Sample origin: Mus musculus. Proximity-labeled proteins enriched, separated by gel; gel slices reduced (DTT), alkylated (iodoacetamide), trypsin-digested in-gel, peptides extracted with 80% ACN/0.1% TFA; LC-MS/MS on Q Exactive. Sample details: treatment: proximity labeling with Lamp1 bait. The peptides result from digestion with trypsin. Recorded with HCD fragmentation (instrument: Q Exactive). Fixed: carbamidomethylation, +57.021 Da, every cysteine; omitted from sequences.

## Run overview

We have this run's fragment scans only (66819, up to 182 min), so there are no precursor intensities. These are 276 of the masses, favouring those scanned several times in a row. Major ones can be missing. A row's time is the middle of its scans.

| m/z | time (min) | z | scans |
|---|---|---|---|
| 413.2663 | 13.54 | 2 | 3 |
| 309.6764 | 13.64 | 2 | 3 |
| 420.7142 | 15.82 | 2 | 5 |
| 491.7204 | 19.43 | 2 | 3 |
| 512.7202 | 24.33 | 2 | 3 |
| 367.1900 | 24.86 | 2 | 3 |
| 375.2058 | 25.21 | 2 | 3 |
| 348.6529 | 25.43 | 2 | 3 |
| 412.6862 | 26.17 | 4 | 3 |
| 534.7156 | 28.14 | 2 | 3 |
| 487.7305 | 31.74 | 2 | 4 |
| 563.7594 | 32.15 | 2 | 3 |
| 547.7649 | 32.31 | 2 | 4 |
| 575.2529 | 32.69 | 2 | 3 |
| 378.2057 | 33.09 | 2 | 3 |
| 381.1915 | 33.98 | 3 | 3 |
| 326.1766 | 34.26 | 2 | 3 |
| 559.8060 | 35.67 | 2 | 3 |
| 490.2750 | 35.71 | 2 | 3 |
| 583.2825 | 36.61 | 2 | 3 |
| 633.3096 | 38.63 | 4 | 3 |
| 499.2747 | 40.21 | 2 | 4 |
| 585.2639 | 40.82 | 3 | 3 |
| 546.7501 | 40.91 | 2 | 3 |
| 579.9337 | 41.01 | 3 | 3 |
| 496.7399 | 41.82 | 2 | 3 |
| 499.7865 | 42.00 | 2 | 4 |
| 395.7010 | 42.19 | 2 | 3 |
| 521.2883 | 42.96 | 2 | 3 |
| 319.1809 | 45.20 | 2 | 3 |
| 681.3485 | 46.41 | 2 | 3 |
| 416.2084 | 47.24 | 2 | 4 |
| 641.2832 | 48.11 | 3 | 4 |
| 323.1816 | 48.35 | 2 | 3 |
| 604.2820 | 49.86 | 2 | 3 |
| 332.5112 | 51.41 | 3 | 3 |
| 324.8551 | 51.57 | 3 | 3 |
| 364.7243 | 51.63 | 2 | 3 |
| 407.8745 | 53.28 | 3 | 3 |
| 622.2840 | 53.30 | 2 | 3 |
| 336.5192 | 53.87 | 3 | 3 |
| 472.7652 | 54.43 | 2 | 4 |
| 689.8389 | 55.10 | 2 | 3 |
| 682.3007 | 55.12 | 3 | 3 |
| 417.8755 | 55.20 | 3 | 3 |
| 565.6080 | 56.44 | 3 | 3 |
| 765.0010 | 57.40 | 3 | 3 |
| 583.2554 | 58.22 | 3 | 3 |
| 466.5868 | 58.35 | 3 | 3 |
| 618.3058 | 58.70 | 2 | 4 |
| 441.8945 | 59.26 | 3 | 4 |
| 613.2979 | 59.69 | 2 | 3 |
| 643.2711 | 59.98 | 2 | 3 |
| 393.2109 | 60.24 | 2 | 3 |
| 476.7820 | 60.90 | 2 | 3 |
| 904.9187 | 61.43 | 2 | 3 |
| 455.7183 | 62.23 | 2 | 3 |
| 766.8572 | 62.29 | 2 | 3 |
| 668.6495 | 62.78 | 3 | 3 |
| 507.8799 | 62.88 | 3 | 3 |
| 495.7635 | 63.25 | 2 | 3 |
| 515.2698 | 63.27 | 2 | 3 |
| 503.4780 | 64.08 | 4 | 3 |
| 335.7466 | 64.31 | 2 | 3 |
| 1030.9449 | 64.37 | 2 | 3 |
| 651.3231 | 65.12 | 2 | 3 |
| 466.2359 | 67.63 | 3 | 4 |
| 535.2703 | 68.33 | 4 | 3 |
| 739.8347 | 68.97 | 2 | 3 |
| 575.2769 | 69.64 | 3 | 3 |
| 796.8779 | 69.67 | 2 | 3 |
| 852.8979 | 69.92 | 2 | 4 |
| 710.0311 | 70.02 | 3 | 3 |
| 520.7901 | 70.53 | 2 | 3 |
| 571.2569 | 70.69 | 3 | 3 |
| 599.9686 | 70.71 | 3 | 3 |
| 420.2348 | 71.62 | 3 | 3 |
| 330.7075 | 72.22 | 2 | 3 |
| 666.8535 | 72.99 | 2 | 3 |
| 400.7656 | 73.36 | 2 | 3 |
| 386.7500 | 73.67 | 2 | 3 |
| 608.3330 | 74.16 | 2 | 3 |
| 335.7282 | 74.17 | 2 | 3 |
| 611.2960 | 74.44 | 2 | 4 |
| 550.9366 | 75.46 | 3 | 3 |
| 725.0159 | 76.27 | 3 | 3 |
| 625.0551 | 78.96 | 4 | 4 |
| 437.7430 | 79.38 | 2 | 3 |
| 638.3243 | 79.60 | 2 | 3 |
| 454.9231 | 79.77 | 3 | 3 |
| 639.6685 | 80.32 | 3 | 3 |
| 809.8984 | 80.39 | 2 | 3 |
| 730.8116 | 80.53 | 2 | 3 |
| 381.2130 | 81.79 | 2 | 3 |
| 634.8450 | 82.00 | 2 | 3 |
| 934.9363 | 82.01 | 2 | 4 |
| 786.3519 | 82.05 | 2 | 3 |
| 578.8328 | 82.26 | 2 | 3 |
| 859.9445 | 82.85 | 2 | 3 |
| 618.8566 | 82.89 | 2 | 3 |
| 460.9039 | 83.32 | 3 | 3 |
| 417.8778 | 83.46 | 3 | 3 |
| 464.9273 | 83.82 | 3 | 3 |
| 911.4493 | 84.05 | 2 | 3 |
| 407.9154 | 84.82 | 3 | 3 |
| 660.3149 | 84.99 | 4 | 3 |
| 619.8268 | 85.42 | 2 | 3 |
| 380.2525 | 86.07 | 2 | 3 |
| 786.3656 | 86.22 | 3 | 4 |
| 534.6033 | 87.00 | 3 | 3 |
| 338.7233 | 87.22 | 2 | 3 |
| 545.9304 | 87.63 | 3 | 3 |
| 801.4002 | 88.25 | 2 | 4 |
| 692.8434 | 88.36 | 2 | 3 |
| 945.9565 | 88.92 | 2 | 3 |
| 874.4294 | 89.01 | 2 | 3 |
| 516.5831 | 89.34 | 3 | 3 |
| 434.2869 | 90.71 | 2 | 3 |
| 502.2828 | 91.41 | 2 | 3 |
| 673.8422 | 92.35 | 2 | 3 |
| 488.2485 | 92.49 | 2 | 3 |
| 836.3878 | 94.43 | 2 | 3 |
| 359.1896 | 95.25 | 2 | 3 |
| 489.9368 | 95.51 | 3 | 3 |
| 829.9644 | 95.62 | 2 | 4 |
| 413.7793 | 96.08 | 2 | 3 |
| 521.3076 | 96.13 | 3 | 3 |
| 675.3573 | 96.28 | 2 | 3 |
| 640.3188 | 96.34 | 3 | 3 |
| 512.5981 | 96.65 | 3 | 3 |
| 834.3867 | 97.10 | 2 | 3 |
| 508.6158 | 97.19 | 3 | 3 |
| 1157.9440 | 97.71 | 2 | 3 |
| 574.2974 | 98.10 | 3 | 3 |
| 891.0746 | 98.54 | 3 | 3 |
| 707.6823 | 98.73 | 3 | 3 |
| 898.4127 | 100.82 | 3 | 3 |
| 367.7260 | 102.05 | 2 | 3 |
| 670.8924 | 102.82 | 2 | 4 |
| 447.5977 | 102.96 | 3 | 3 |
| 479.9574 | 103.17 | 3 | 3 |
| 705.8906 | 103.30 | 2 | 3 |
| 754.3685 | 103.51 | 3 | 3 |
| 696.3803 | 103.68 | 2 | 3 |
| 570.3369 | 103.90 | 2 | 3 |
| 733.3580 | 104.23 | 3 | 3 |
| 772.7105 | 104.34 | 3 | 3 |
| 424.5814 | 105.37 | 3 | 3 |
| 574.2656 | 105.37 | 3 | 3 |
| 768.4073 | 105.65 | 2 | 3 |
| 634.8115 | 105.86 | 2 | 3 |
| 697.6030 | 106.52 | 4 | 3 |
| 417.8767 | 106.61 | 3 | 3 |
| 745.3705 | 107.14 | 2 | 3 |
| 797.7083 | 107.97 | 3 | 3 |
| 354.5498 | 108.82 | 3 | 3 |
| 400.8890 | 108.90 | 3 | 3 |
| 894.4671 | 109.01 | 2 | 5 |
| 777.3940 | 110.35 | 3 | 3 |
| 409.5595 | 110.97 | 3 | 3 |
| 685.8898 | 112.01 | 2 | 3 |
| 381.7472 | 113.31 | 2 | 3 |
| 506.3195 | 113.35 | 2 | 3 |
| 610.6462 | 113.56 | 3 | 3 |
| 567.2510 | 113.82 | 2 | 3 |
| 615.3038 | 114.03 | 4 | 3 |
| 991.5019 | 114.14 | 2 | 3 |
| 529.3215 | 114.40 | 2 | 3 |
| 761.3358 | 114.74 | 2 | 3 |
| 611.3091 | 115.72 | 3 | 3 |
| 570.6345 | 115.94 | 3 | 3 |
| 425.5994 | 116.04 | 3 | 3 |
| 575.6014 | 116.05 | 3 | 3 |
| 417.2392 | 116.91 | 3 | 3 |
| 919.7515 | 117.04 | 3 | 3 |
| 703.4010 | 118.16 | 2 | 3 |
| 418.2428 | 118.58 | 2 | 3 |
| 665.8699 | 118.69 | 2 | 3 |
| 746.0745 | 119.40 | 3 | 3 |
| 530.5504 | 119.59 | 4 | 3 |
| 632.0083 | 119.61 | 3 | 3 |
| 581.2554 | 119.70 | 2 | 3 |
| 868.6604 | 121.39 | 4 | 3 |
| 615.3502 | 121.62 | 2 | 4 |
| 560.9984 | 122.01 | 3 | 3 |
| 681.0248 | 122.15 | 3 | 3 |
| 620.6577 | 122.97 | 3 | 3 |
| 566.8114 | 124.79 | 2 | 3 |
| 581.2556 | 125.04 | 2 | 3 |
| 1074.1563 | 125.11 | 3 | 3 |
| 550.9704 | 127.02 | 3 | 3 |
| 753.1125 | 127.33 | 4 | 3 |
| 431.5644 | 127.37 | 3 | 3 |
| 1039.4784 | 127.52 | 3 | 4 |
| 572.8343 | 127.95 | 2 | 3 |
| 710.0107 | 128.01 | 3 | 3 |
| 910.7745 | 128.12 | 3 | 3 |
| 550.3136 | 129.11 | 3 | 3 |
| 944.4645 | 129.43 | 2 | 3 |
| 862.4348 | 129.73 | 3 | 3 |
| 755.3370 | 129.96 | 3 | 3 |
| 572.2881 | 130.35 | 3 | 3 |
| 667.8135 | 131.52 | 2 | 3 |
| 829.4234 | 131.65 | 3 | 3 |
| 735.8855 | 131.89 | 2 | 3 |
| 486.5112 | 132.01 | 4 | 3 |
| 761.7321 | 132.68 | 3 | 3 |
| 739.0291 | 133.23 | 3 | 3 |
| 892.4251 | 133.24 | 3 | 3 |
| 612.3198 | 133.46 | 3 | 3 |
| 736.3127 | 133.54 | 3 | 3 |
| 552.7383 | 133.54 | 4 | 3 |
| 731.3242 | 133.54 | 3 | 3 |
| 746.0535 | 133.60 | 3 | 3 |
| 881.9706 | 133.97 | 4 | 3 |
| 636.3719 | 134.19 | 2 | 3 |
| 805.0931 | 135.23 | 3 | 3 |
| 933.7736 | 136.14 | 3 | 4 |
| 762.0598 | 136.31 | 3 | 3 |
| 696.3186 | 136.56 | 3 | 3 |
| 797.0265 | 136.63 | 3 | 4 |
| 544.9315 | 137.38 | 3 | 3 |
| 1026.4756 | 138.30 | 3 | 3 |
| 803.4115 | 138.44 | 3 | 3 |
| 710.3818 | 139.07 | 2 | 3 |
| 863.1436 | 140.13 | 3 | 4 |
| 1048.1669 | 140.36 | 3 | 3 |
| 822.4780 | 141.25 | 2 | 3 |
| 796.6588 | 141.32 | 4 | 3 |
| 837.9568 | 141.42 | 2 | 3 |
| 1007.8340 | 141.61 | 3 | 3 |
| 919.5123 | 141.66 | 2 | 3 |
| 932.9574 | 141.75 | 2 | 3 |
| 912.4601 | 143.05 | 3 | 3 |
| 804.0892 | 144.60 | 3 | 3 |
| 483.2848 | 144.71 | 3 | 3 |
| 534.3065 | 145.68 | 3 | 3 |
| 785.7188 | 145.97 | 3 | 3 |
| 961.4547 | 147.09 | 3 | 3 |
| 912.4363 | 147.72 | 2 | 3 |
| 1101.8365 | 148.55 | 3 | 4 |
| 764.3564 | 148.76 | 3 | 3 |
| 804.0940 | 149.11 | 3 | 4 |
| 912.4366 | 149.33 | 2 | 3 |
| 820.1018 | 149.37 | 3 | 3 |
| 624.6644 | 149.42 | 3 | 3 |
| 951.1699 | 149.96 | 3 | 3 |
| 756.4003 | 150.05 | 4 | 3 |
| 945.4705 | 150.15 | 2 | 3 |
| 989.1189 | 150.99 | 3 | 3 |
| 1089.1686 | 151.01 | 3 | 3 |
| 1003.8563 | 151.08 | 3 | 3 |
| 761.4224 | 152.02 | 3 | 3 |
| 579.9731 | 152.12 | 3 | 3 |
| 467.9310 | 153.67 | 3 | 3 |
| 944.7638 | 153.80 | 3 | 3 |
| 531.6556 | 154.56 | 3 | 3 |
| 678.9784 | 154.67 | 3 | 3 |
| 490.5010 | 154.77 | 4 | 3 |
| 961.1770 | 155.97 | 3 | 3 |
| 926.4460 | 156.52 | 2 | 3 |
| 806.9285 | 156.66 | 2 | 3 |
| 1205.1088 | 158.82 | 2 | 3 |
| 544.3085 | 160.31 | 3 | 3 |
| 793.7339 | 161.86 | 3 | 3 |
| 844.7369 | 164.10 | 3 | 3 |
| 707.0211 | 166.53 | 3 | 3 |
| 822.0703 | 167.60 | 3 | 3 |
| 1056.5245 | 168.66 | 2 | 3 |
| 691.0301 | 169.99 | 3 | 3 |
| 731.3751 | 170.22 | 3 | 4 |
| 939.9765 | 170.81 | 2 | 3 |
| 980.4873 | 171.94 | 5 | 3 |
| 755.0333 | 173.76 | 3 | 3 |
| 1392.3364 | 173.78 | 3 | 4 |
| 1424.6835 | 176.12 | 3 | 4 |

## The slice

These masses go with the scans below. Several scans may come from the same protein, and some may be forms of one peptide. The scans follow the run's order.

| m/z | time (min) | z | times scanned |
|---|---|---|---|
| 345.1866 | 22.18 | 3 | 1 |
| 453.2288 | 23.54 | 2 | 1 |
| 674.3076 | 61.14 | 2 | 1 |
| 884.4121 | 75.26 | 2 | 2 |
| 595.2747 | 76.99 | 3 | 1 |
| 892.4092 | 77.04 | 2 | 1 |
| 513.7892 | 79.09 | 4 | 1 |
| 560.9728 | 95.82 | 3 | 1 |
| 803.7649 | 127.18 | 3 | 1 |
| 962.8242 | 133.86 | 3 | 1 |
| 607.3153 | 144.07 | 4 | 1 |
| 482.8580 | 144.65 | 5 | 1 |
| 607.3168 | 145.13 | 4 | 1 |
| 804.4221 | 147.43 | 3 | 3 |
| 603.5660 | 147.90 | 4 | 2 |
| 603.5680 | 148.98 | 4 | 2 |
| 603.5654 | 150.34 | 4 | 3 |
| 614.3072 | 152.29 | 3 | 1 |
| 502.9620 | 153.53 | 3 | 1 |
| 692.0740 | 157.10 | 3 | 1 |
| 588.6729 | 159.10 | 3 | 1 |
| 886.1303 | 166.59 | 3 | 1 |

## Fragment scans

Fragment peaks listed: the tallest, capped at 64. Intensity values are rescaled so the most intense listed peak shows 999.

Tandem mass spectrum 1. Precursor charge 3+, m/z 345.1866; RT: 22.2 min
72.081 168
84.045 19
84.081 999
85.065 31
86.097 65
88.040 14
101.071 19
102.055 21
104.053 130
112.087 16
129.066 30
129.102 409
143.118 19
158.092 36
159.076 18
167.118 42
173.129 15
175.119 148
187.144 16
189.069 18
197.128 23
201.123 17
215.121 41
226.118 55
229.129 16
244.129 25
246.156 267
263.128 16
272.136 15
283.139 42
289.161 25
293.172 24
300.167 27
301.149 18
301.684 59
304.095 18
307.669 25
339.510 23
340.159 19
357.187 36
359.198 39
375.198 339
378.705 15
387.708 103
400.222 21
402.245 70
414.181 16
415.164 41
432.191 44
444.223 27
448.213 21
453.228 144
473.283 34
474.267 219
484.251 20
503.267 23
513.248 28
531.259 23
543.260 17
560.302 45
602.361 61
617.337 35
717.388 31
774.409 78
First choice: KMGDKVEAR
Reliability: 0.99
Source protein: Pyruvate carboxylase, mitochondrial (Pc, Q05920)
Peak identities:
72.081: immonium V
84.045: immonium E-H2O
84.081: immonium K-NH3
88.040: immonium D
102.055: immonium E
104.053: immonium M
112.087: immonium R-NH3
158.092: y1-NH3
175.119: y1
189.069: internal-MG
229.129: y2-NH3
244.129: internal-DK
246.156: y2
272.136: b5-NH3^2+
293.172: y5-NH3^2+
301.149: internal-GDK
301.684: y5^2+
304.095: internal-MGD
339.510: parent-NH3^3+
357.187: y3-H2O
359.198: y6^2+
375.198: y3
378.705: y7-H2O^2+
387.708: y7^2+
400.222: internal-GDKV
414.181: b4-H2O
415.164: b4-NH3
432.191: b4
444.223: y8-H2O^2+
453.228: y8^2+
474.267: y4
543.260: b5-NH3
602.361: y5
717.388: y6
774.409: y7

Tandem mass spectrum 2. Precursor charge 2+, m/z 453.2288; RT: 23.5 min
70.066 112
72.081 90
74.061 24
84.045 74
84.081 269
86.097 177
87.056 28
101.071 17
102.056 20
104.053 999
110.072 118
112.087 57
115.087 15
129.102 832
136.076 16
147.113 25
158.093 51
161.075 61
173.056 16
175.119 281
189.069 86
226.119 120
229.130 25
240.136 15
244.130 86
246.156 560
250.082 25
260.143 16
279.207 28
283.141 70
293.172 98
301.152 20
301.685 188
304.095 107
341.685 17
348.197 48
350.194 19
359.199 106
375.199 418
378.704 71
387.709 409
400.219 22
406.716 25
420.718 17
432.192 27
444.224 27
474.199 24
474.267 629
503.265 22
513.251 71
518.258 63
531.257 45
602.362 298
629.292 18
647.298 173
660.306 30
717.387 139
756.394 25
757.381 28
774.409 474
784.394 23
Compared with scan 1, the neutral mass is about 128.09 Da lighter. Recurring here: scan 1's y3, y4, y5, y5^2+, y6, y6^2+, y7 and y7^2+. Shifted by that mass: that scan's b4 to 304.095 (b3 here).
First choice: MGDKVEAR
Reliability: 0.99
Source protein: Pyruvate carboxylase, mitochondrial (Pc, Q05920)
Peak identities:
72.081: immonium V
84.045: immonium E-H2O
84.081: immonium K-NH3
102.056: immonium E
104.053: immonium M
112.087: immonium R-NH3
158.093: y1-NH3
161.075: a2
173.056: internal-GD
175.119: y1
189.069: b2
229.130: y2-NH3
244.130: internal-DK
246.156: y2
293.172: y5-NH3^2+
301.152: internal-GDK
301.685: y5^2+
304.095: b3
350.194: y6-H2O^2+
359.199: y6^2+
375.199: y3
378.704: y7-H2O^2+
387.709: y7^2+
400.219: internal-GDKV
432.192: b4
444.224: parent-H2O^2+
474.267: y4
503.265: a5
513.251: b5-H2O
531.257: b5
602.362: y5
660.306: b6
717.387: y6
756.394: y7-H2O
757.381: y7-NH3
774.409: y7

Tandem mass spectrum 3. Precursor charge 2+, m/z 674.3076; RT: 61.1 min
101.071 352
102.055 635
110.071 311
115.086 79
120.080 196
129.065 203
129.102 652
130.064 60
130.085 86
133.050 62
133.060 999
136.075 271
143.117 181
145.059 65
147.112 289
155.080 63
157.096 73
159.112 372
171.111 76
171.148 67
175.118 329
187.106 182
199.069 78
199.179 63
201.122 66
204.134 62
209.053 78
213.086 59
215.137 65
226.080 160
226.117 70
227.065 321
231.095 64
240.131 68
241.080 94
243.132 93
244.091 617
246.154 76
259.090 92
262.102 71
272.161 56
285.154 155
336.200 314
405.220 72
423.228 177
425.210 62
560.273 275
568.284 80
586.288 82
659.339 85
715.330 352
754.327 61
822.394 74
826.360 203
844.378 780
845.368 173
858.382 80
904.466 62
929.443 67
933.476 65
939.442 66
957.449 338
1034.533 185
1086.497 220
First choice: VVHSYEELEEN
Reliability: 0.99
Source protein: Pyruvate carboxylase, mitochondrial (Pc, Q05920)
Peak identities:
102.055: immonium E
110.071: immonium H
133.060: y1
136.075: immonium Y
171.148: a2
215.137: internal-EL-CO
231.095: internal-EE-CO
241.080: internal-EE-H2O
243.132: internal-EL
244.091: y2-H2O
259.090: internal-EE
262.102: y2
336.200: b3
405.220: b4-H2O
423.228: b4
568.284: b5-H2O
586.288: b5
715.330: b6
826.360: b7-H2O
844.378: b7
939.442: b8-H2O
957.449: b8
1086.497: b9

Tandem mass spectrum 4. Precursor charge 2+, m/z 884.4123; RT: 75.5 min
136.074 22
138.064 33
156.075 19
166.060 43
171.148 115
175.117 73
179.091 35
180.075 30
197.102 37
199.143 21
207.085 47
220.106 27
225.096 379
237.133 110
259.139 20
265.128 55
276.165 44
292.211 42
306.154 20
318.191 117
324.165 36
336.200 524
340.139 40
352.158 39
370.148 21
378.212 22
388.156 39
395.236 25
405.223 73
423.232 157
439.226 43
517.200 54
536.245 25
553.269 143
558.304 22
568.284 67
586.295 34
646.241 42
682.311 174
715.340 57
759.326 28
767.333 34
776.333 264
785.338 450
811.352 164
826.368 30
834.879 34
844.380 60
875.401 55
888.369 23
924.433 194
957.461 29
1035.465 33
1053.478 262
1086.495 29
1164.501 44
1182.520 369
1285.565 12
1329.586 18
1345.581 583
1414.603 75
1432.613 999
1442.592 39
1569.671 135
Against scan 3, this peptide measures about 420.21 Da heavier. The peaks in common include that scan's b3, b4, b5, b6, b7, b8 and b9. Moved by the same mass: scan 3's y1 to 553.269 (y4 here), y2 to 682.311 (y5 here).
First choice: VVHSYEELEENYTR
Reliability: 0.99
Source protein: Pyruvate carboxylase, mitochondrial (Pc, Q05920)
Peak identities:
136.074: immonium Y
171.148: a2
175.117: y1
197.102: internal-HS-CO
199.143: b2
207.085: internal-HS-H2O
225.096: internal-HS
237.133: internal-VH
259.139: y2-NH3
276.165: y2
306.154: internal-VHS-H2O
318.191: b3-H2O
324.165: internal-VHS
336.200: b3
370.148: internal-HSY-H2O
388.156: internal-HSY
395.236: a4
405.223: b4-H2O
423.232: b4
439.226: y3
517.200: internal-HSYE
536.245: y4-NH3
553.269: y4
558.304: a5
568.284: b5-H2O
586.295: b5
682.311: y5
715.340: b6
776.333: y12-H2O^2+
785.338: y12^2+
811.352: y6
826.368: b7-H2O
834.879: y13^2+
844.380: b7
875.401: parent-H2O^2+
924.433: y7
957.461: b8
1035.465: y8-H2O
1053.478: y8
1086.495: b9
1164.501: y9-H2O
1182.520: y9
1329.586: b11
1345.581: y10
1414.603: y11-H2O
1432.613: y11
1569.671: y12

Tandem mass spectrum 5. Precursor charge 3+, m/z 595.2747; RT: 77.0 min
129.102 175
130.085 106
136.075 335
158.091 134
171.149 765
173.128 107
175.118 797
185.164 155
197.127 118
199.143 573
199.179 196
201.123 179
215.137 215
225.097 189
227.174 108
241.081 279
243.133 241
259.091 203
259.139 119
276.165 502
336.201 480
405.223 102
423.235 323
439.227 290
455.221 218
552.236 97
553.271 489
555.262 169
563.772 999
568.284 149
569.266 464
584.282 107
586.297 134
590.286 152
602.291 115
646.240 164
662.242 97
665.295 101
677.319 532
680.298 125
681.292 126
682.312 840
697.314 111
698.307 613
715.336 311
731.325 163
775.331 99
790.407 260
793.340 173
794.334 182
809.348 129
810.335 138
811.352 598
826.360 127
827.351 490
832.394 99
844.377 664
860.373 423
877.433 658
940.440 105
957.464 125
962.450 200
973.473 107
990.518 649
First choice: no reliable match

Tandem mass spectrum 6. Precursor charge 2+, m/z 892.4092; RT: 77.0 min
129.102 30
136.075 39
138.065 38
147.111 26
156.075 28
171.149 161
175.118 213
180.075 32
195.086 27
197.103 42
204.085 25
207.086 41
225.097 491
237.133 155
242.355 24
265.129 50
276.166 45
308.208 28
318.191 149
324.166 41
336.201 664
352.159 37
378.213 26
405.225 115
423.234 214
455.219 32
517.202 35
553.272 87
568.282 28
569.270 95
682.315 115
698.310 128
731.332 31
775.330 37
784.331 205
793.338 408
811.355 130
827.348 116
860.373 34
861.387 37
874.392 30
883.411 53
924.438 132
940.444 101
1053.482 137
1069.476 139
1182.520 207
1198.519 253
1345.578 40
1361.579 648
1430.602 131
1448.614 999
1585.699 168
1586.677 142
First choice: no peptide assigned

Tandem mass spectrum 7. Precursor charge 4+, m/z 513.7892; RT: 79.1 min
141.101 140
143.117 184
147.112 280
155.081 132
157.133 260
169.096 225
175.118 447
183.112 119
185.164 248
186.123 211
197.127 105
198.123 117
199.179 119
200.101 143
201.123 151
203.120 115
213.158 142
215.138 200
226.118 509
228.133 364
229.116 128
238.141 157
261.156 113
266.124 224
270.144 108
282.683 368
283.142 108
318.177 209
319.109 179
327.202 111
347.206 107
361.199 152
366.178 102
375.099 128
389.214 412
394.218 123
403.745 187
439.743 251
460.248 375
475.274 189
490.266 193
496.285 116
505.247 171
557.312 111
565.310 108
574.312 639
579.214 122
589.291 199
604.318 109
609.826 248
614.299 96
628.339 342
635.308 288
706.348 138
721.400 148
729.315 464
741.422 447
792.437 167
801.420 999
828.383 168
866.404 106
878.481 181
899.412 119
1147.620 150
First choice: HQKVVEIAPATHLDPQLR
Reliability: 0.99
Source protein: Pyruvate carboxylase, mitochondrial (Pc, Q05920)
Peak identities:
175.118: y1
198.123: b5^3+
238.141: b4-H2O^2+
266.124: b2
270.144: internal-PAT
361.199: b6^2+
366.178: internal-HLD
394.218: b3
439.743: y7^2+
475.274: b4-H2O
490.266: y8^2+
496.285: y4-NH3
565.310: y10-H2O^2+
574.312: y10^2+
609.826: y11^2+
628.339: y5
635.308: internal-PATHLD
721.400: b6
741.422: y6
878.481: y7
1147.620: y10

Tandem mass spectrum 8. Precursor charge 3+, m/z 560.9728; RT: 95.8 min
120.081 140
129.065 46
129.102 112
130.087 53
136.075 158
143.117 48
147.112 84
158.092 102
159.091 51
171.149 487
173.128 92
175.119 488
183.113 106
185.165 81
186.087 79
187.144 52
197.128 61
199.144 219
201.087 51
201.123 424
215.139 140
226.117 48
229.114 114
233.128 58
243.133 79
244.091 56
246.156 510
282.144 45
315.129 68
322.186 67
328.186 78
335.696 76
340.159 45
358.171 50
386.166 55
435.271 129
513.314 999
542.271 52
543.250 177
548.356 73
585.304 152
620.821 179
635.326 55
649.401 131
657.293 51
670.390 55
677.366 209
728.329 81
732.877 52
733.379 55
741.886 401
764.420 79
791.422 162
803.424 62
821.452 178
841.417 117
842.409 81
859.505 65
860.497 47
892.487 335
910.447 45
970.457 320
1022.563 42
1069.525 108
First choice: unidentified

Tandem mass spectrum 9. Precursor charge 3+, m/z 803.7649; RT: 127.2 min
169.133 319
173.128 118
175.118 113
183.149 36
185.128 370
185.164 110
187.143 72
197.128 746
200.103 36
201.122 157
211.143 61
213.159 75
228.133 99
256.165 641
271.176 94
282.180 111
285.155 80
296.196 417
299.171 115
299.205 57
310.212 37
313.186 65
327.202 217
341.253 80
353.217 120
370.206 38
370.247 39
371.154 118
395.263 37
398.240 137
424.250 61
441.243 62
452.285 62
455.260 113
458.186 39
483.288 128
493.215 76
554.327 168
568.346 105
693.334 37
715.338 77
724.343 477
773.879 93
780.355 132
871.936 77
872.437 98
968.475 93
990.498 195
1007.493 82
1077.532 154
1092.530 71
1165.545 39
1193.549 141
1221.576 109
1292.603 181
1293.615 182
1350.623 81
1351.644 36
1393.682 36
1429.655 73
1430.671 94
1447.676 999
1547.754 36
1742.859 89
First choice: AIAIAAGVPVVPGTDSPISSLHEAH
Reliability: 0.98
Source protein: Pyruvate carboxylase, mitochondrial (Pc, Q05920)
Peak identities:
169.133: internal-VP-CO
173.128: internal-IS-CO
183.149: internal-PI-CO
185.128: b2
197.128: internal-VP
200.103: internal-AAG
201.122: internal-IS
211.143: internal-PI
228.133: internal-AGV
256.165: b3
296.196: internal-VPV
299.171: internal-AAGV
313.186: internal-IAAG
327.202: internal-AIAA
353.217: internal-GVPV
371.154: internal-PGTD
395.263: internal-VPVV
458.186: internal-PGTDS
493.215: y4
568.346: b7
693.334: y6
715.338: y14-H2O^2+
724.343: y14^2+
773.879: y15^2+
780.355: y7
871.936: y17^2+
872.437: y17^2+ isotope
990.498: y9
1077.532: y10
1293.615: y12
1350.623: y13
1429.655: y14-H2O
1447.676: y14
1742.859: y17

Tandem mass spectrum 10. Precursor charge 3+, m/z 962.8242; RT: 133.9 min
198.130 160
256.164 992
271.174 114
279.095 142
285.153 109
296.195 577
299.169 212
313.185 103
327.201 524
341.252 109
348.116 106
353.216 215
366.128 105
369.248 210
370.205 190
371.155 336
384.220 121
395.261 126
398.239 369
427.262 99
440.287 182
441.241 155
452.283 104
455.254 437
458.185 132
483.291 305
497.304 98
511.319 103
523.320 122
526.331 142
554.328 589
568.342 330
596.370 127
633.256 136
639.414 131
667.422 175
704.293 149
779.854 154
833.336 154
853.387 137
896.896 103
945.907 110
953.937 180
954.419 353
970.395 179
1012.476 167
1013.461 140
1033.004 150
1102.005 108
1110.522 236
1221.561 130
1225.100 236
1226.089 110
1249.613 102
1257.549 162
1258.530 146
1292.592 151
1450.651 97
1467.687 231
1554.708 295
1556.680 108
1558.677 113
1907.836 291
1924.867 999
Against scan 9, this peptide measures about 477.18 Da heavier. Recurring here: scan 9's b3 and b7. Moved by the same mass: scan 9's y4 to 970.395 (y8 here), y7 to 1257.549 (y11 here), y9 to 1467.687 (y13 here), y10 to 1554.708 (y14 here), y14 to 1924.867 (y18 here).
First choice: AIAIAAGVPVVPGTDSPISSLHEAHEFSN
Reliability: 0.99
Source protein: Pyruvate carboxylase, mitochondrial (Pc, Q05920)
Peak identities:
256.164: b3
296.195: internal-VPV
299.169: internal-AAGV
313.185: internal-IAAG
327.201: internal-AIAA
341.252: a4
353.216: internal-GVPV
369.248: b4
371.155: internal-PGTD
395.261: internal-VPVV
440.287: b5
458.185: internal-PGTDS
511.319: b6
568.342: b7
633.256: y5
639.414: a8
667.422: b8
704.293: y6
833.336: y7
953.937: y18-H2O^2+
954.419: y18-NH3^2+
970.395: y8
1012.476: y19^2+
1102.005: y21-NH3^2+
1110.522: y21^2+
1257.549: y11
1450.651: y13-NH3
1467.687: y13
1554.708: y14
1907.836: y18-NH3
1924.867: y18

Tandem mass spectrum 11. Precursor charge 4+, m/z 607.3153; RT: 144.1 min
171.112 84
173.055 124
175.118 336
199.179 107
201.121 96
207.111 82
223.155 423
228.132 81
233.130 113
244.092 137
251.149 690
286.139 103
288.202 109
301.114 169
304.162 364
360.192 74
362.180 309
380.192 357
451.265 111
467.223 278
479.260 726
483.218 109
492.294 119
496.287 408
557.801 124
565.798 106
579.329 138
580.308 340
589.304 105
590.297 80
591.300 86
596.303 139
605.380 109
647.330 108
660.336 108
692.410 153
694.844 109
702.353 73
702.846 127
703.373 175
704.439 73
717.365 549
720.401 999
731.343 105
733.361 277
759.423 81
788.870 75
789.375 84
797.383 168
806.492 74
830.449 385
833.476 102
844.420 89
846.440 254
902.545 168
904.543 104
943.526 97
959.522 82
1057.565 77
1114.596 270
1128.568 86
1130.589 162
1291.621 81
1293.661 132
First choice: unassigned

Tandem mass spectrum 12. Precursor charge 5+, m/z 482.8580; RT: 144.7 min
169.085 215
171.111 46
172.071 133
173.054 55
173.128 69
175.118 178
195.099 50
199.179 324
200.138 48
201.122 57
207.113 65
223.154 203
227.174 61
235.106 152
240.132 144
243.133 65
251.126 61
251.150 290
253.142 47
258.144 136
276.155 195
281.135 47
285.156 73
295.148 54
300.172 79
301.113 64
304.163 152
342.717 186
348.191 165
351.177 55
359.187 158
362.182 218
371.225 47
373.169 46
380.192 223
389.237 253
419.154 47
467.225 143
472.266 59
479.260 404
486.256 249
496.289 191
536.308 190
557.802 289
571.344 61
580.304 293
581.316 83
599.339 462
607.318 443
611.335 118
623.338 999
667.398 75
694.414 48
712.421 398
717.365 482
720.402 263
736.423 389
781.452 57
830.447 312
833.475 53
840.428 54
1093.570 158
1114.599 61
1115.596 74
First choice: HIEVQILGDQYGNILHLYER
Reliability: 0.99
Source protein: Pyruvate carboxylase, mitochondrial (Pc, Q05920)
Peak identities:
171.111: internal-LG
172.071: internal-GN
173.054: internal-GD
175.118: y1
223.154: a2
240.132: b4^2+
243.133: internal-IE
251.150: b2
285.156: internal-GNI
301.113: internal-GDQ
304.163: y2
359.187: y5^2+
362.182: b3-H2O
380.192: b3
467.225: y3
472.266: y7^2+
479.260: b4
557.802: y9^2+
580.304: y4
607.318: b5
717.365: y5
720.402: b6
830.447: y6
833.475: b7
1114.599: y9
1115.596: y9 isotope
Looks chimeric with: ILKEDILSFLEK (3+, m/z 483.28): b2 227.174, y2 276.155, y3 389.237, y4 536.308, b5 599.339, y5 623.338, b6 712.421, y6 736.423, y9 1093.570

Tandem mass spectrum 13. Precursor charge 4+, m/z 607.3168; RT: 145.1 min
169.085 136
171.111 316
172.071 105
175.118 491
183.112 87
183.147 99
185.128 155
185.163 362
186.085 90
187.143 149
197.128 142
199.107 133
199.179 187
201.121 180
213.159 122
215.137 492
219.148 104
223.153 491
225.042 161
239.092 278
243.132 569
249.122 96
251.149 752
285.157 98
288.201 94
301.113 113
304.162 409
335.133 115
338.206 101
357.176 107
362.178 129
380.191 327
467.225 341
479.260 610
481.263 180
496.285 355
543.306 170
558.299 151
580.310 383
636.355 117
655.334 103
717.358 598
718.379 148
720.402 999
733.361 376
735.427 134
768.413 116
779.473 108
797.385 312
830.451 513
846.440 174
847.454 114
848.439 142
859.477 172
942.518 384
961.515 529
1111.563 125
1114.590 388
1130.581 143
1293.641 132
Compared with scan 12, the neutral mass is about 15.98 Da heavier. The peaks in common include scan 12's b2, b3, b4, b6, y1, y2, y3 and y4. Moved by the same mass: scan 12's y5 to 733.361, y6 to 846.440, y9 to 1130.581.
First choice: HIEVQILGDQYGNILH[Oxidation]LYER
Reliability: 0.60
Also possible: anything else 0.40
Source protein: Pyruvate carboxylase, mitochondrial (Pc, Q05920), if the peptide is right
Peak identities:
171.111: internal-LG
172.071: internal-GN
175.118: y1
215.137: internal-IE-CO
223.153: a2
243.132: internal-IE
251.149: b2
285.157: internal-GNI
301.113: internal-GDQ
304.162: y2
335.133: internal-YGN
357.176: internal-EVQ
362.178: b3-H2O
380.191: b3
467.225: y3
479.260: b4
558.299: b10-H2O^2+
580.310: y4
720.402: b6
733.361: y5
797.385: y13^2+
846.440: y6
847.454: b15^2+
942.518: y7-NH3
1130.581: y9
1293.641: y10

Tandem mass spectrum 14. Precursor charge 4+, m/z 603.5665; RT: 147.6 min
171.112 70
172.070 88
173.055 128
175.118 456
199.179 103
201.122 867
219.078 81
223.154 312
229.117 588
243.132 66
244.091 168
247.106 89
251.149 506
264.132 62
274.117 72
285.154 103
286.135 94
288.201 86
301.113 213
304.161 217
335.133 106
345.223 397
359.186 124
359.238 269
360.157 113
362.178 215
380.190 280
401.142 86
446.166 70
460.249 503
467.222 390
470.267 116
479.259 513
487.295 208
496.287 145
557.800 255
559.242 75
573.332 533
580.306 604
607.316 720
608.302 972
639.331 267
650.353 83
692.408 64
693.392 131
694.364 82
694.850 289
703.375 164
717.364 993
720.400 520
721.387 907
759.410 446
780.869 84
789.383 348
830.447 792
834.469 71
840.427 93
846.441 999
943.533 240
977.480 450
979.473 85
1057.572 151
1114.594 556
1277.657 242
First choice: HIEVQILGDQYGNILHLYER at M+1
Reliability: 0.65
Also possible: HIEVQ[Deamidated]ILGDQYGNILHLYER 0.25
The 1 Da shift has two readings: isotope or deamidation.
Source protein: Pyruvate carboxylase, mitochondrial (Pc, Q05920)
Peak identities, taking the likeliest candidate:
171.112: internal-LG
172.070: internal-GN
173.055: internal-GD
175.118: y1
201.122: internal-EV-CO
223.154: a2
229.117: internal-EV
243.132: internal-IE
244.091: internal-DQ
251.149: b2
285.154: internal-GNI
301.113: internal-GDQ
304.161: y2
335.133: internal-YGN
359.186: y5^2+
362.178: b3-H2O
380.190: b3
467.222: y3
479.259: b4
557.800: y9^2+
580.306: y4
607.316: b5
639.331: y10^2+
692.408: a6
694.850: y11-NH3^2+
717.364: y5
720.400: b6
780.869: y13-NH3^2+
789.383: y13^2+
830.447: y6
943.533: y7
1057.572: y8
1114.594: y9
1277.657: y10

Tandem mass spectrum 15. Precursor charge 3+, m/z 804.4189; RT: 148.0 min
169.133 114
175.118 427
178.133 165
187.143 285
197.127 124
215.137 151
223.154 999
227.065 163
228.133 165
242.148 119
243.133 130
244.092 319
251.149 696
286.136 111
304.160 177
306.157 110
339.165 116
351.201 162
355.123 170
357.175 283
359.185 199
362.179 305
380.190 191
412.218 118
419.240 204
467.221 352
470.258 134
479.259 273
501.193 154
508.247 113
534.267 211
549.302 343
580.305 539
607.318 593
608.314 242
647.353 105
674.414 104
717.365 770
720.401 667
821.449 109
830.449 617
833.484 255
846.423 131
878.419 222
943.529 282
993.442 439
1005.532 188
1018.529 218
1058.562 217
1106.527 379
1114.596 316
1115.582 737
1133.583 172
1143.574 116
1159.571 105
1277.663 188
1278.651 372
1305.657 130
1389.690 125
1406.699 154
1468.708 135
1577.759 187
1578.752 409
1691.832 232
Relative to scan 12, the neutral mass is about 0.98 Da heavier. The peaks in common include scan 12's b7, y1, y2, y3, y4, y5, y5^2+ and y6. Shifted by that mass: scan 12's y9 to 1115.582.
First choice: HIEVQILGDQYGN[Deamidated]ILHLYER
Reliability: 0.99
Source protein: Pyruvate carboxylase, mitochondrial (Pc, Q05920)
Peak identities:
175.118: y1
215.137: internal-IE-CO
223.154: a2
228.133: internal-VQ
242.148: internal-QI
243.133: internal-IE
244.092: internal-DQ
251.149: b2
286.136: internal-LGD
304.160: y2
339.165: internal-EVQ-H2O
357.175: internal-EVQ
359.185: y5^2+
362.179: b3-H2O
380.190: b3
467.221: y3
470.258: internal-IEVQ
479.259: b4
580.305: y4
607.318: b5
717.365: y5
720.401: b6
830.449: y6
833.484: b7
846.423: y14^2+
943.529: y7
1005.532: b9
1058.562: y8
1115.582: y9
1133.583: b10
1278.651: y10
1406.699: y11
1468.708: b13
1578.752: y13
1691.832: y14

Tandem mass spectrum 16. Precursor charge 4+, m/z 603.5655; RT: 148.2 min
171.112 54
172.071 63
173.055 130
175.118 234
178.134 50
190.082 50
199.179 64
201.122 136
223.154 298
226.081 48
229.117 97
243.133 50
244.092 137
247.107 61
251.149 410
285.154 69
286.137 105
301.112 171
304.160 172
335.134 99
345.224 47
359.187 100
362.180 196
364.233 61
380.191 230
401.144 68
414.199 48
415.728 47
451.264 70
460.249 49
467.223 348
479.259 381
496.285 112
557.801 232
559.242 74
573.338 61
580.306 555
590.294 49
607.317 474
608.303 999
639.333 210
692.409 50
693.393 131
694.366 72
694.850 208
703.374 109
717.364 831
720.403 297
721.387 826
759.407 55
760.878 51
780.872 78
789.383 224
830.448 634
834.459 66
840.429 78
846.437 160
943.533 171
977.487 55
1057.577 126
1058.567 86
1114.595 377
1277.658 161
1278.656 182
Same neutral mass as scan 15, in a different charge state and at about the same time. A modification may sit on another residue here, which would move the fragments between the two sites. Shared peaks include that scan's y1, y2, y3, y4, y5, y5^2+, y6 and y7.
First choice: HIEVQ[Deamidated]ILGDQYGNILHLYER
Reliability: 0.80
Also possible: HIEVQILGDQYGNILHLYER at M+1 0.15
The 1 Da shift has two readings: isotope or deamidation.
Source protein: Pyruvate carboxylase, mitochondrial (Pc, Q05920)
Peak identities, taking the likeliest candidate:
171.112: internal-LG
172.071: internal-GN
173.055: internal-GD
175.118: y1
201.122: internal-EV-CO
223.154: a2
229.117: internal-EV
243.133: internal-IE
244.092: internal-DQ
251.149: b2
285.154: internal-GNI
286.137: internal-LGD
301.112: internal-GDQ
304.160: y2
335.134: internal-YGN
359.187: y5^2+
362.180: b3-H2O
364.233: internal-ILH
380.191: b3
414.199: internal-LGDQ
415.728: y6^2+
451.264: a4
467.223: y3
479.259: b4
557.801: y9^2+
580.306: y4
590.294: b5-H2O
608.303: b5
639.333: y10^2+
693.393: a6
694.850: y11-NH3^2+
717.364: y5
721.387: b6
760.878: y12^2+
780.872: y13-NH3^2+
789.383: y13^2+
830.448: y6
943.533: y7
1057.577: y8
1114.595: y9
1277.658: y10
1278.656: y10 isotope

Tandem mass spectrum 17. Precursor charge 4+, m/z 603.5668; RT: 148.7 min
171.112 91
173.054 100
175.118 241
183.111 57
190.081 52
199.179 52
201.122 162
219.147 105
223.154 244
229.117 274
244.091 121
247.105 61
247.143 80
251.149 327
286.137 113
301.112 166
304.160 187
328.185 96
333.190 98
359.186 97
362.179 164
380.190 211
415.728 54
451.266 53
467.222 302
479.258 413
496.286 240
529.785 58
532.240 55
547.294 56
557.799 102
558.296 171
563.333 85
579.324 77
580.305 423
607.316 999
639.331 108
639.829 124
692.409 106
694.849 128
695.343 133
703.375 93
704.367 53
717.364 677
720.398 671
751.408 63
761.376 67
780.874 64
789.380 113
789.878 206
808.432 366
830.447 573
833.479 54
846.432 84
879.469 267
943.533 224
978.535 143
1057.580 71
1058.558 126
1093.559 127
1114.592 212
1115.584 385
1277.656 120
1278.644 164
The same neutral mass as scan 15, at another charge. Recurring here: that scan's y5, y5^2+, y6, y7, y8, y9, y10 and y14^2+.
First choice: HIEVQILGDQYGN[Deamidated]ILHLYER
Reliability: 0.90
Also possible: HIEVQILGDQYGNILHLYER at M+1 0.05
Source protein: Pyruvate carboxylase, mitochondrial (Pc, Q05920)
Peak identities, taking the likeliest candidate:
171.112: internal-LG
173.054: internal-GD
175.118: y1
201.122: internal-EV-CO
223.154: a2
229.117: internal-EV
244.091: internal-DQ
251.149: b2
286.137: internal-LGD
301.112: internal-GDQ
304.160: y2
359.186: y5^2+
362.179: b3-H2O
380.190: b3
415.728: y6^2+
451.266: a4
467.222: y3
479.258: b4
529.785: y8^2+
558.296: y9^2+
579.324: a5
580.305: y4
607.316: b5
639.829: y10^2+
692.409: a6
694.849: y11-H2O^2+
695.343: y11-NH3^2+
717.364: y5
720.398: b6
761.376: y12^2+
780.874: y13-H2O^2+
789.878: y13^2+
830.447: y6
833.479: b7
846.432: y14^2+
943.533: y7
1058.558: y8
1115.584: y9
1278.644: y10

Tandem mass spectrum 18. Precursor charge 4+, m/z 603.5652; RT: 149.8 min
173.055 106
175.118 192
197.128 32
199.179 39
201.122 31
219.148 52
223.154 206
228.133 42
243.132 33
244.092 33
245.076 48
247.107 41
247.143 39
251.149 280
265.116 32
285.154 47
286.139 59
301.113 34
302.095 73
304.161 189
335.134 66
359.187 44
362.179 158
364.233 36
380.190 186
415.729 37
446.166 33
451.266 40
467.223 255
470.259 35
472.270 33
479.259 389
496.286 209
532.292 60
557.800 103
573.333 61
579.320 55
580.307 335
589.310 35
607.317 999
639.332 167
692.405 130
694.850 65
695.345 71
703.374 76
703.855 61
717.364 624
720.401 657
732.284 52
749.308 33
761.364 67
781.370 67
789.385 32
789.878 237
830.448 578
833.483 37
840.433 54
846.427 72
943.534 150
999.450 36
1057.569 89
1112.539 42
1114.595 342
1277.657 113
Same neutral mass as scan 15, in a different charge state, but 2 min later. A modification may sit on another residue here, which would move the fragments between the two sites. Shared peaks include that scan's y2, y3, y4, y5, y5^2+, y6, y7 and y14^2+.
First choice: HIEVQILGDQ[Deamidated]YGNILHLYER
Reliability: 0.99
Source protein: Pyruvate carboxylase, mitochondrial (Pc, Q05920)
Peak identities:
173.055: internal-GD
175.118: y1
223.154: a2
228.133: internal-VQ
243.132: internal-IE
245.076: internal-DQ[Deamidated]
251.149: b2
285.154: internal-GNI
286.139: internal-LGD
302.095: internal-GDQ[Deamidated]
304.161: y2
335.134: internal-YGN
359.187: y5^2+
362.179: b3-H2O
364.233: internal-ILH
380.190: b3
415.729: y6^2+
451.266: a4
467.223: y3
470.259: internal-IEVQ
472.270: y7^2+
479.259: b4
557.800: y9^2+
579.320: a5
580.307: y4
589.310: b5-H2O
607.317: b5
639.332: y10^2+
692.405: a6
694.850: y11-H2O^2+
695.345: y11-NH3^2+
703.855: y11^2+
717.364: y5
720.401: b6
761.364: y12^2+
781.370: y13-NH3^2+
789.878: y13^2+
830.448: y6
833.483: b7
846.427: y14^2+
943.534: y7
1057.569: y8
1114.595: y9
1277.657: y10

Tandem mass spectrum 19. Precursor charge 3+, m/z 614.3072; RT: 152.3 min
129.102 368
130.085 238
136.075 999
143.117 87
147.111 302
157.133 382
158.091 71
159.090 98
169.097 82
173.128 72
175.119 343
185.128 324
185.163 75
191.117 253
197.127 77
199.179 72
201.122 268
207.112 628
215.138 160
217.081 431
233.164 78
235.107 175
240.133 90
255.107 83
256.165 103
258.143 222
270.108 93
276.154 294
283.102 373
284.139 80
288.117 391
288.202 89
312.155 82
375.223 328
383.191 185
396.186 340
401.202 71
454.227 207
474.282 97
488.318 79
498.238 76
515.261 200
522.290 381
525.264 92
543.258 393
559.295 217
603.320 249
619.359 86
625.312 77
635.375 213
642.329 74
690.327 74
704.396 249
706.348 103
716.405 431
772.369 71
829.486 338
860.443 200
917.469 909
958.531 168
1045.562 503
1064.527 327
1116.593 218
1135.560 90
First choice: AYSEALAAFGN[Ammonia-loss]GALFVEK
Reliability: 0.70
Also possible: anything else 0.30
Source protein: Pyruvate carboxylase, mitochondrial (Pc, Q05920), if the peptide is right
Peak identities:
129.102: y1-H2O
130.085: y1-NH3
136.075: immonium Y
147.111: y1
207.112: a2
235.107: b2
256.165: internal-ALA
258.143: y2-H2O
270.108: internal-SEA-H2O
276.154: y2
283.102: internal-GN[Ammonia-loss]GA
288.117: internal-SEA
375.223: y3
401.202: internal-SEAL
522.290: y4
559.295: y11-H2O^2+
635.375: y5
706.348: b7
860.443: y8
917.469: y9
1064.527: y10
1135.560: y11

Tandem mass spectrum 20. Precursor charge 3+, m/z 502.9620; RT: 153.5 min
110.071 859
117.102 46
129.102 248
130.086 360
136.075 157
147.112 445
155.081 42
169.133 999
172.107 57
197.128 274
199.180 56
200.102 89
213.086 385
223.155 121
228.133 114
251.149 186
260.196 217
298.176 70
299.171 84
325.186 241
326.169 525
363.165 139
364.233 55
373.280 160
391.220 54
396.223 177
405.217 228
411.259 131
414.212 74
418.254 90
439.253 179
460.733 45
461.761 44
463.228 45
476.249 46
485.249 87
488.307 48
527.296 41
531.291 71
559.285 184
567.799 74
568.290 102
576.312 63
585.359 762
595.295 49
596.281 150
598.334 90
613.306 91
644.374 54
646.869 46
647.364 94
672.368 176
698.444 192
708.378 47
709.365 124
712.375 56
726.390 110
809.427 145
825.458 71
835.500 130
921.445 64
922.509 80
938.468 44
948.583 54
First choice: PVQAYLHIPDIIK
Reliability: 0.99
Source protein: Pyruvate carboxylase, mitochondrial (Pc, Q05920)
Peak identities:
110.071: immonium H
129.102: y1-H2O
130.086: y1-NH3
136.075: immonium Y
147.112: y1
169.133: a2
172.107: internal-QA-CO
197.128: b2
200.102: internal-QA
213.086: internal-PD
223.155: internal-LH-CO
228.133: internal-VQ
251.149: internal-LH
260.196: y2
299.171: internal-VQA
325.186: b3
326.169: internal-IPD
363.165: internal-QAY
364.233: internal-LHI
373.280: y3
396.223: b4
405.217: b7^2+
414.212: internal-YLH
418.254: y7^2+
439.253: internal-IPDI
461.761: b8^2+
463.228: internal-HIPD
476.249: internal-QAYL
485.249: internal-AYLH
488.307: y4
527.296: internal-YLHI
531.291: a5
559.285: b5
567.799: b10^2+
585.359: y5
644.374: a6
646.869: y11-H2O^2+
647.364: y11-NH3^2+
672.368: b6
698.444: y6
809.427: b7
835.500: y7
922.509: b8
948.583: y8

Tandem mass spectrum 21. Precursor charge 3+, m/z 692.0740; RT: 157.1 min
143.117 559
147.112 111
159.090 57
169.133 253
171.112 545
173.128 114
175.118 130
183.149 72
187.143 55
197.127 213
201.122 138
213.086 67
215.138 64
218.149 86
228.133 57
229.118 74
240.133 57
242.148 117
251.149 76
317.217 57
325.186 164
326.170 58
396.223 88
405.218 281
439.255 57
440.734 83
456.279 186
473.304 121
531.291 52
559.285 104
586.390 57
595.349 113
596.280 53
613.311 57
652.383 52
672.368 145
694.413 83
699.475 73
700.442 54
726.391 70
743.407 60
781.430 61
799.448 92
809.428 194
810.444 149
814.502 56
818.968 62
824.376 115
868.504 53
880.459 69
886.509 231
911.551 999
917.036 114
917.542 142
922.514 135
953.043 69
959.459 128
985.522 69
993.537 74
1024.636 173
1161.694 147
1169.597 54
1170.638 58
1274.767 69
First choice: GLAPVQAYLHIPDIIK[Formyl]VAK
Reliability: 0.90
Source protein: Pyruvate carboxylase, mitochondrial (Pc, Q05920)
Peak identities:
143.117: a2
147.112: y1
169.133: internal-PV-CO
171.112: b2
197.127: internal-PV
201.122: y2-NH3
213.086: internal-PD
218.149: y2
228.133: internal-VQ
229.118: internal-DI
242.148: b3
251.149: internal-LH
317.217: y3
325.186: internal-PVQ
326.170: internal-IPD
396.223: internal-APVQ
439.255: internal-IPDI
456.279: y8^2+
473.304: y4
559.285: internal-PVQAY
586.390: y5
672.368: internal-PVQAYL
694.413: internal-PDIIK[Formyl]V
699.475: y6
814.502: y7
818.968: y14^2+
868.504: y15^2+
911.551: y8
917.036: y16^2+
917.542: y16^2+ isotope
1024.636: y9
1161.694: y10
1274.767: y11

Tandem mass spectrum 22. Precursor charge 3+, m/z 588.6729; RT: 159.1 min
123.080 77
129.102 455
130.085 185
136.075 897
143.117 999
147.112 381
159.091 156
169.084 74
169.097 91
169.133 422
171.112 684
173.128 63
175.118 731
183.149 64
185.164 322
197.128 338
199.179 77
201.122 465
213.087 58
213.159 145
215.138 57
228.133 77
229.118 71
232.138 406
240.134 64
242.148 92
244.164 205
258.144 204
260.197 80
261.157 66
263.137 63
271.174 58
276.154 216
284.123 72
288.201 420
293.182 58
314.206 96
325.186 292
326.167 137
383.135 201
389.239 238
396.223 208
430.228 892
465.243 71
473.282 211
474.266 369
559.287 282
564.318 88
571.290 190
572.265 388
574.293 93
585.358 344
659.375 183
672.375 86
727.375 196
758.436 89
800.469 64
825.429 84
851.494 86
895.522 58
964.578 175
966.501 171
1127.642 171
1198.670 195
Compared with scan 20, the neutral mass is about 257.13 Da heavier. The peaks in common include scan 20's y1, y2 and y5.
First choice: GLAPVQAYLH[Oxidation]IPDIIK
Reliability: 0.75
Also possible: anything else 0.25
Source protein: Pyruvate carboxylase, mitochondrial (Pc, Q05920), if the peptide is right
Peak identities:
129.102: y1-H2O
130.085: y1-NH3
136.075: immonium Y
143.117: a2
147.112: y1
171.112: b2
242.148: b3
260.197: y2
293.182: y5^2+
325.186: internal-PVQ
326.167: internal-IPD
396.223: internal-APVQ
559.287: internal-PVQAY
564.318: y9^2+
585.358: y5
851.494: y7
964.578: y8
1127.642: y9
1198.670: y10

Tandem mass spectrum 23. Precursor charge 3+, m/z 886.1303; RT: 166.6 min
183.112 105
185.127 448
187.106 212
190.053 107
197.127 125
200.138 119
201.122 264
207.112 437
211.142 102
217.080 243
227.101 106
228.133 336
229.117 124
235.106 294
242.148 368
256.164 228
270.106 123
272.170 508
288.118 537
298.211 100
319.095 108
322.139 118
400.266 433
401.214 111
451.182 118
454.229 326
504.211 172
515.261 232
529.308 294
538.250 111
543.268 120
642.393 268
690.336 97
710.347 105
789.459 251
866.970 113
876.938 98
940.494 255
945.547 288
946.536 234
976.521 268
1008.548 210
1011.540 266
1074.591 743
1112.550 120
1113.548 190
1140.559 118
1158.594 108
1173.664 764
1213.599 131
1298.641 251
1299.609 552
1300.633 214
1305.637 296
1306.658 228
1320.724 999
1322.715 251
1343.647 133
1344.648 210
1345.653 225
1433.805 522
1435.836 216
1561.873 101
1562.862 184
First choice: AYSEALAAFGNGALFVEK[Formyl]FIEKPR
Reliability: 0.90
Source protein: Pyruvate carboxylase, mitochondrial (Pc, Q05920)
Peak identities:
185.127: internal-AL
201.122: internal-VE-CO
207.112: a2
217.080: internal-SE
229.117: internal-VE
235.106: b2
242.148: internal-GAL
256.164: internal-ALA
270.106: internal-SEA-H2O
272.170: y2
288.118: internal-SEA
322.139: b3
400.266: y3
451.182: b4
504.211: b5-H2O
529.308: y4
642.393: y5
789.459: y6
866.970: y15^2+
940.494: y16^2+
945.547: y7
1011.540: y18^2+
1074.591: y8
1173.664: y9
1320.724: y10
1433.805: y11
1561.873: y13

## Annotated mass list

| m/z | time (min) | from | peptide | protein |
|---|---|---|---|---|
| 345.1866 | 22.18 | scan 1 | KMGDKVEAR | Pc |
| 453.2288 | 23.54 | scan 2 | MGDKVEAR | Pc |
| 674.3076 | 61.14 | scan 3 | VVHSYEELEEN | Pc |
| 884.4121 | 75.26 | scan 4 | VVHSYEELEENYTR | Pc |
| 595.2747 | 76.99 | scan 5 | no label | - |
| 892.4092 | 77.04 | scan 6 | no label | - |
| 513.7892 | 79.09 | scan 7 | HQKVVEIAPATHLDPQLR | Pc |
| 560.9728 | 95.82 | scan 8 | no label | - |
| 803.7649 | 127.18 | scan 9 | AIAIAAGVPVVPGTDSPISSLHEAH | Pc |
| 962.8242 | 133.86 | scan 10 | AIAIAAGVPVVPGTDSPISSLHEAHEFSN | Pc |
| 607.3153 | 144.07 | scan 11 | no label | - |
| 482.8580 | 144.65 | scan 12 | HIEVQILGDQYGNILHLYER | Pc |
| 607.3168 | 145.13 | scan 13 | HIEVQILGDQYGNILH[Oxidation]LYER (uncertain) | Pc, if the peptide is right |
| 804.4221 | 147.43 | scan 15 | HIEVQILGDQYGN[Deamidated]ILHLYER | Pc |
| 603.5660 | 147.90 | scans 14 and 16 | HIEVQ[Deamidated]ILGDQYGNILHLYER (uncertain) | Pc |
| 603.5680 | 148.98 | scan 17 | HIEVQILGDQYGN[Deamidated]ILHLYER (modification uncertain) | Pc |
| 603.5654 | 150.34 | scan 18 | HIEVQILGDQ[Deamidated]YGNILHLYER | Pc |
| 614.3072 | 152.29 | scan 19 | AYSEALAAFGN[Ammonia-loss]GALFVEK (uncertain) | Pc, if the peptide is right |
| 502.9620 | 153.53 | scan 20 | PVQAYLHIPDIIK | Pc |
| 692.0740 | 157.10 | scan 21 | GLAPVQAYLHIPDIIK[Formyl]VAK | Pc |
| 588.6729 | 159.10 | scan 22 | GLAPVQAYLH[Oxidation]IPDIIK (uncertain) | Pc, if the peptide is right |
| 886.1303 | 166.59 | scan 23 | AYSEALAAFGNGALFVEK[Formyl]FIEKPR | Pc |

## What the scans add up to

- Scans 1, 2, 3, 4, 7, 9, 10, 12, 14, 15, 16, 17, 18, 20, 21 and 23: 11 peptides of Pyruvate carboxylase, mitochondrial (Pc, Q05920). These scans cover residues 89-107, 148-185, 206-263 and 271-288 of its 1178 residues. Scans 13, 19 and 22 may belong here too.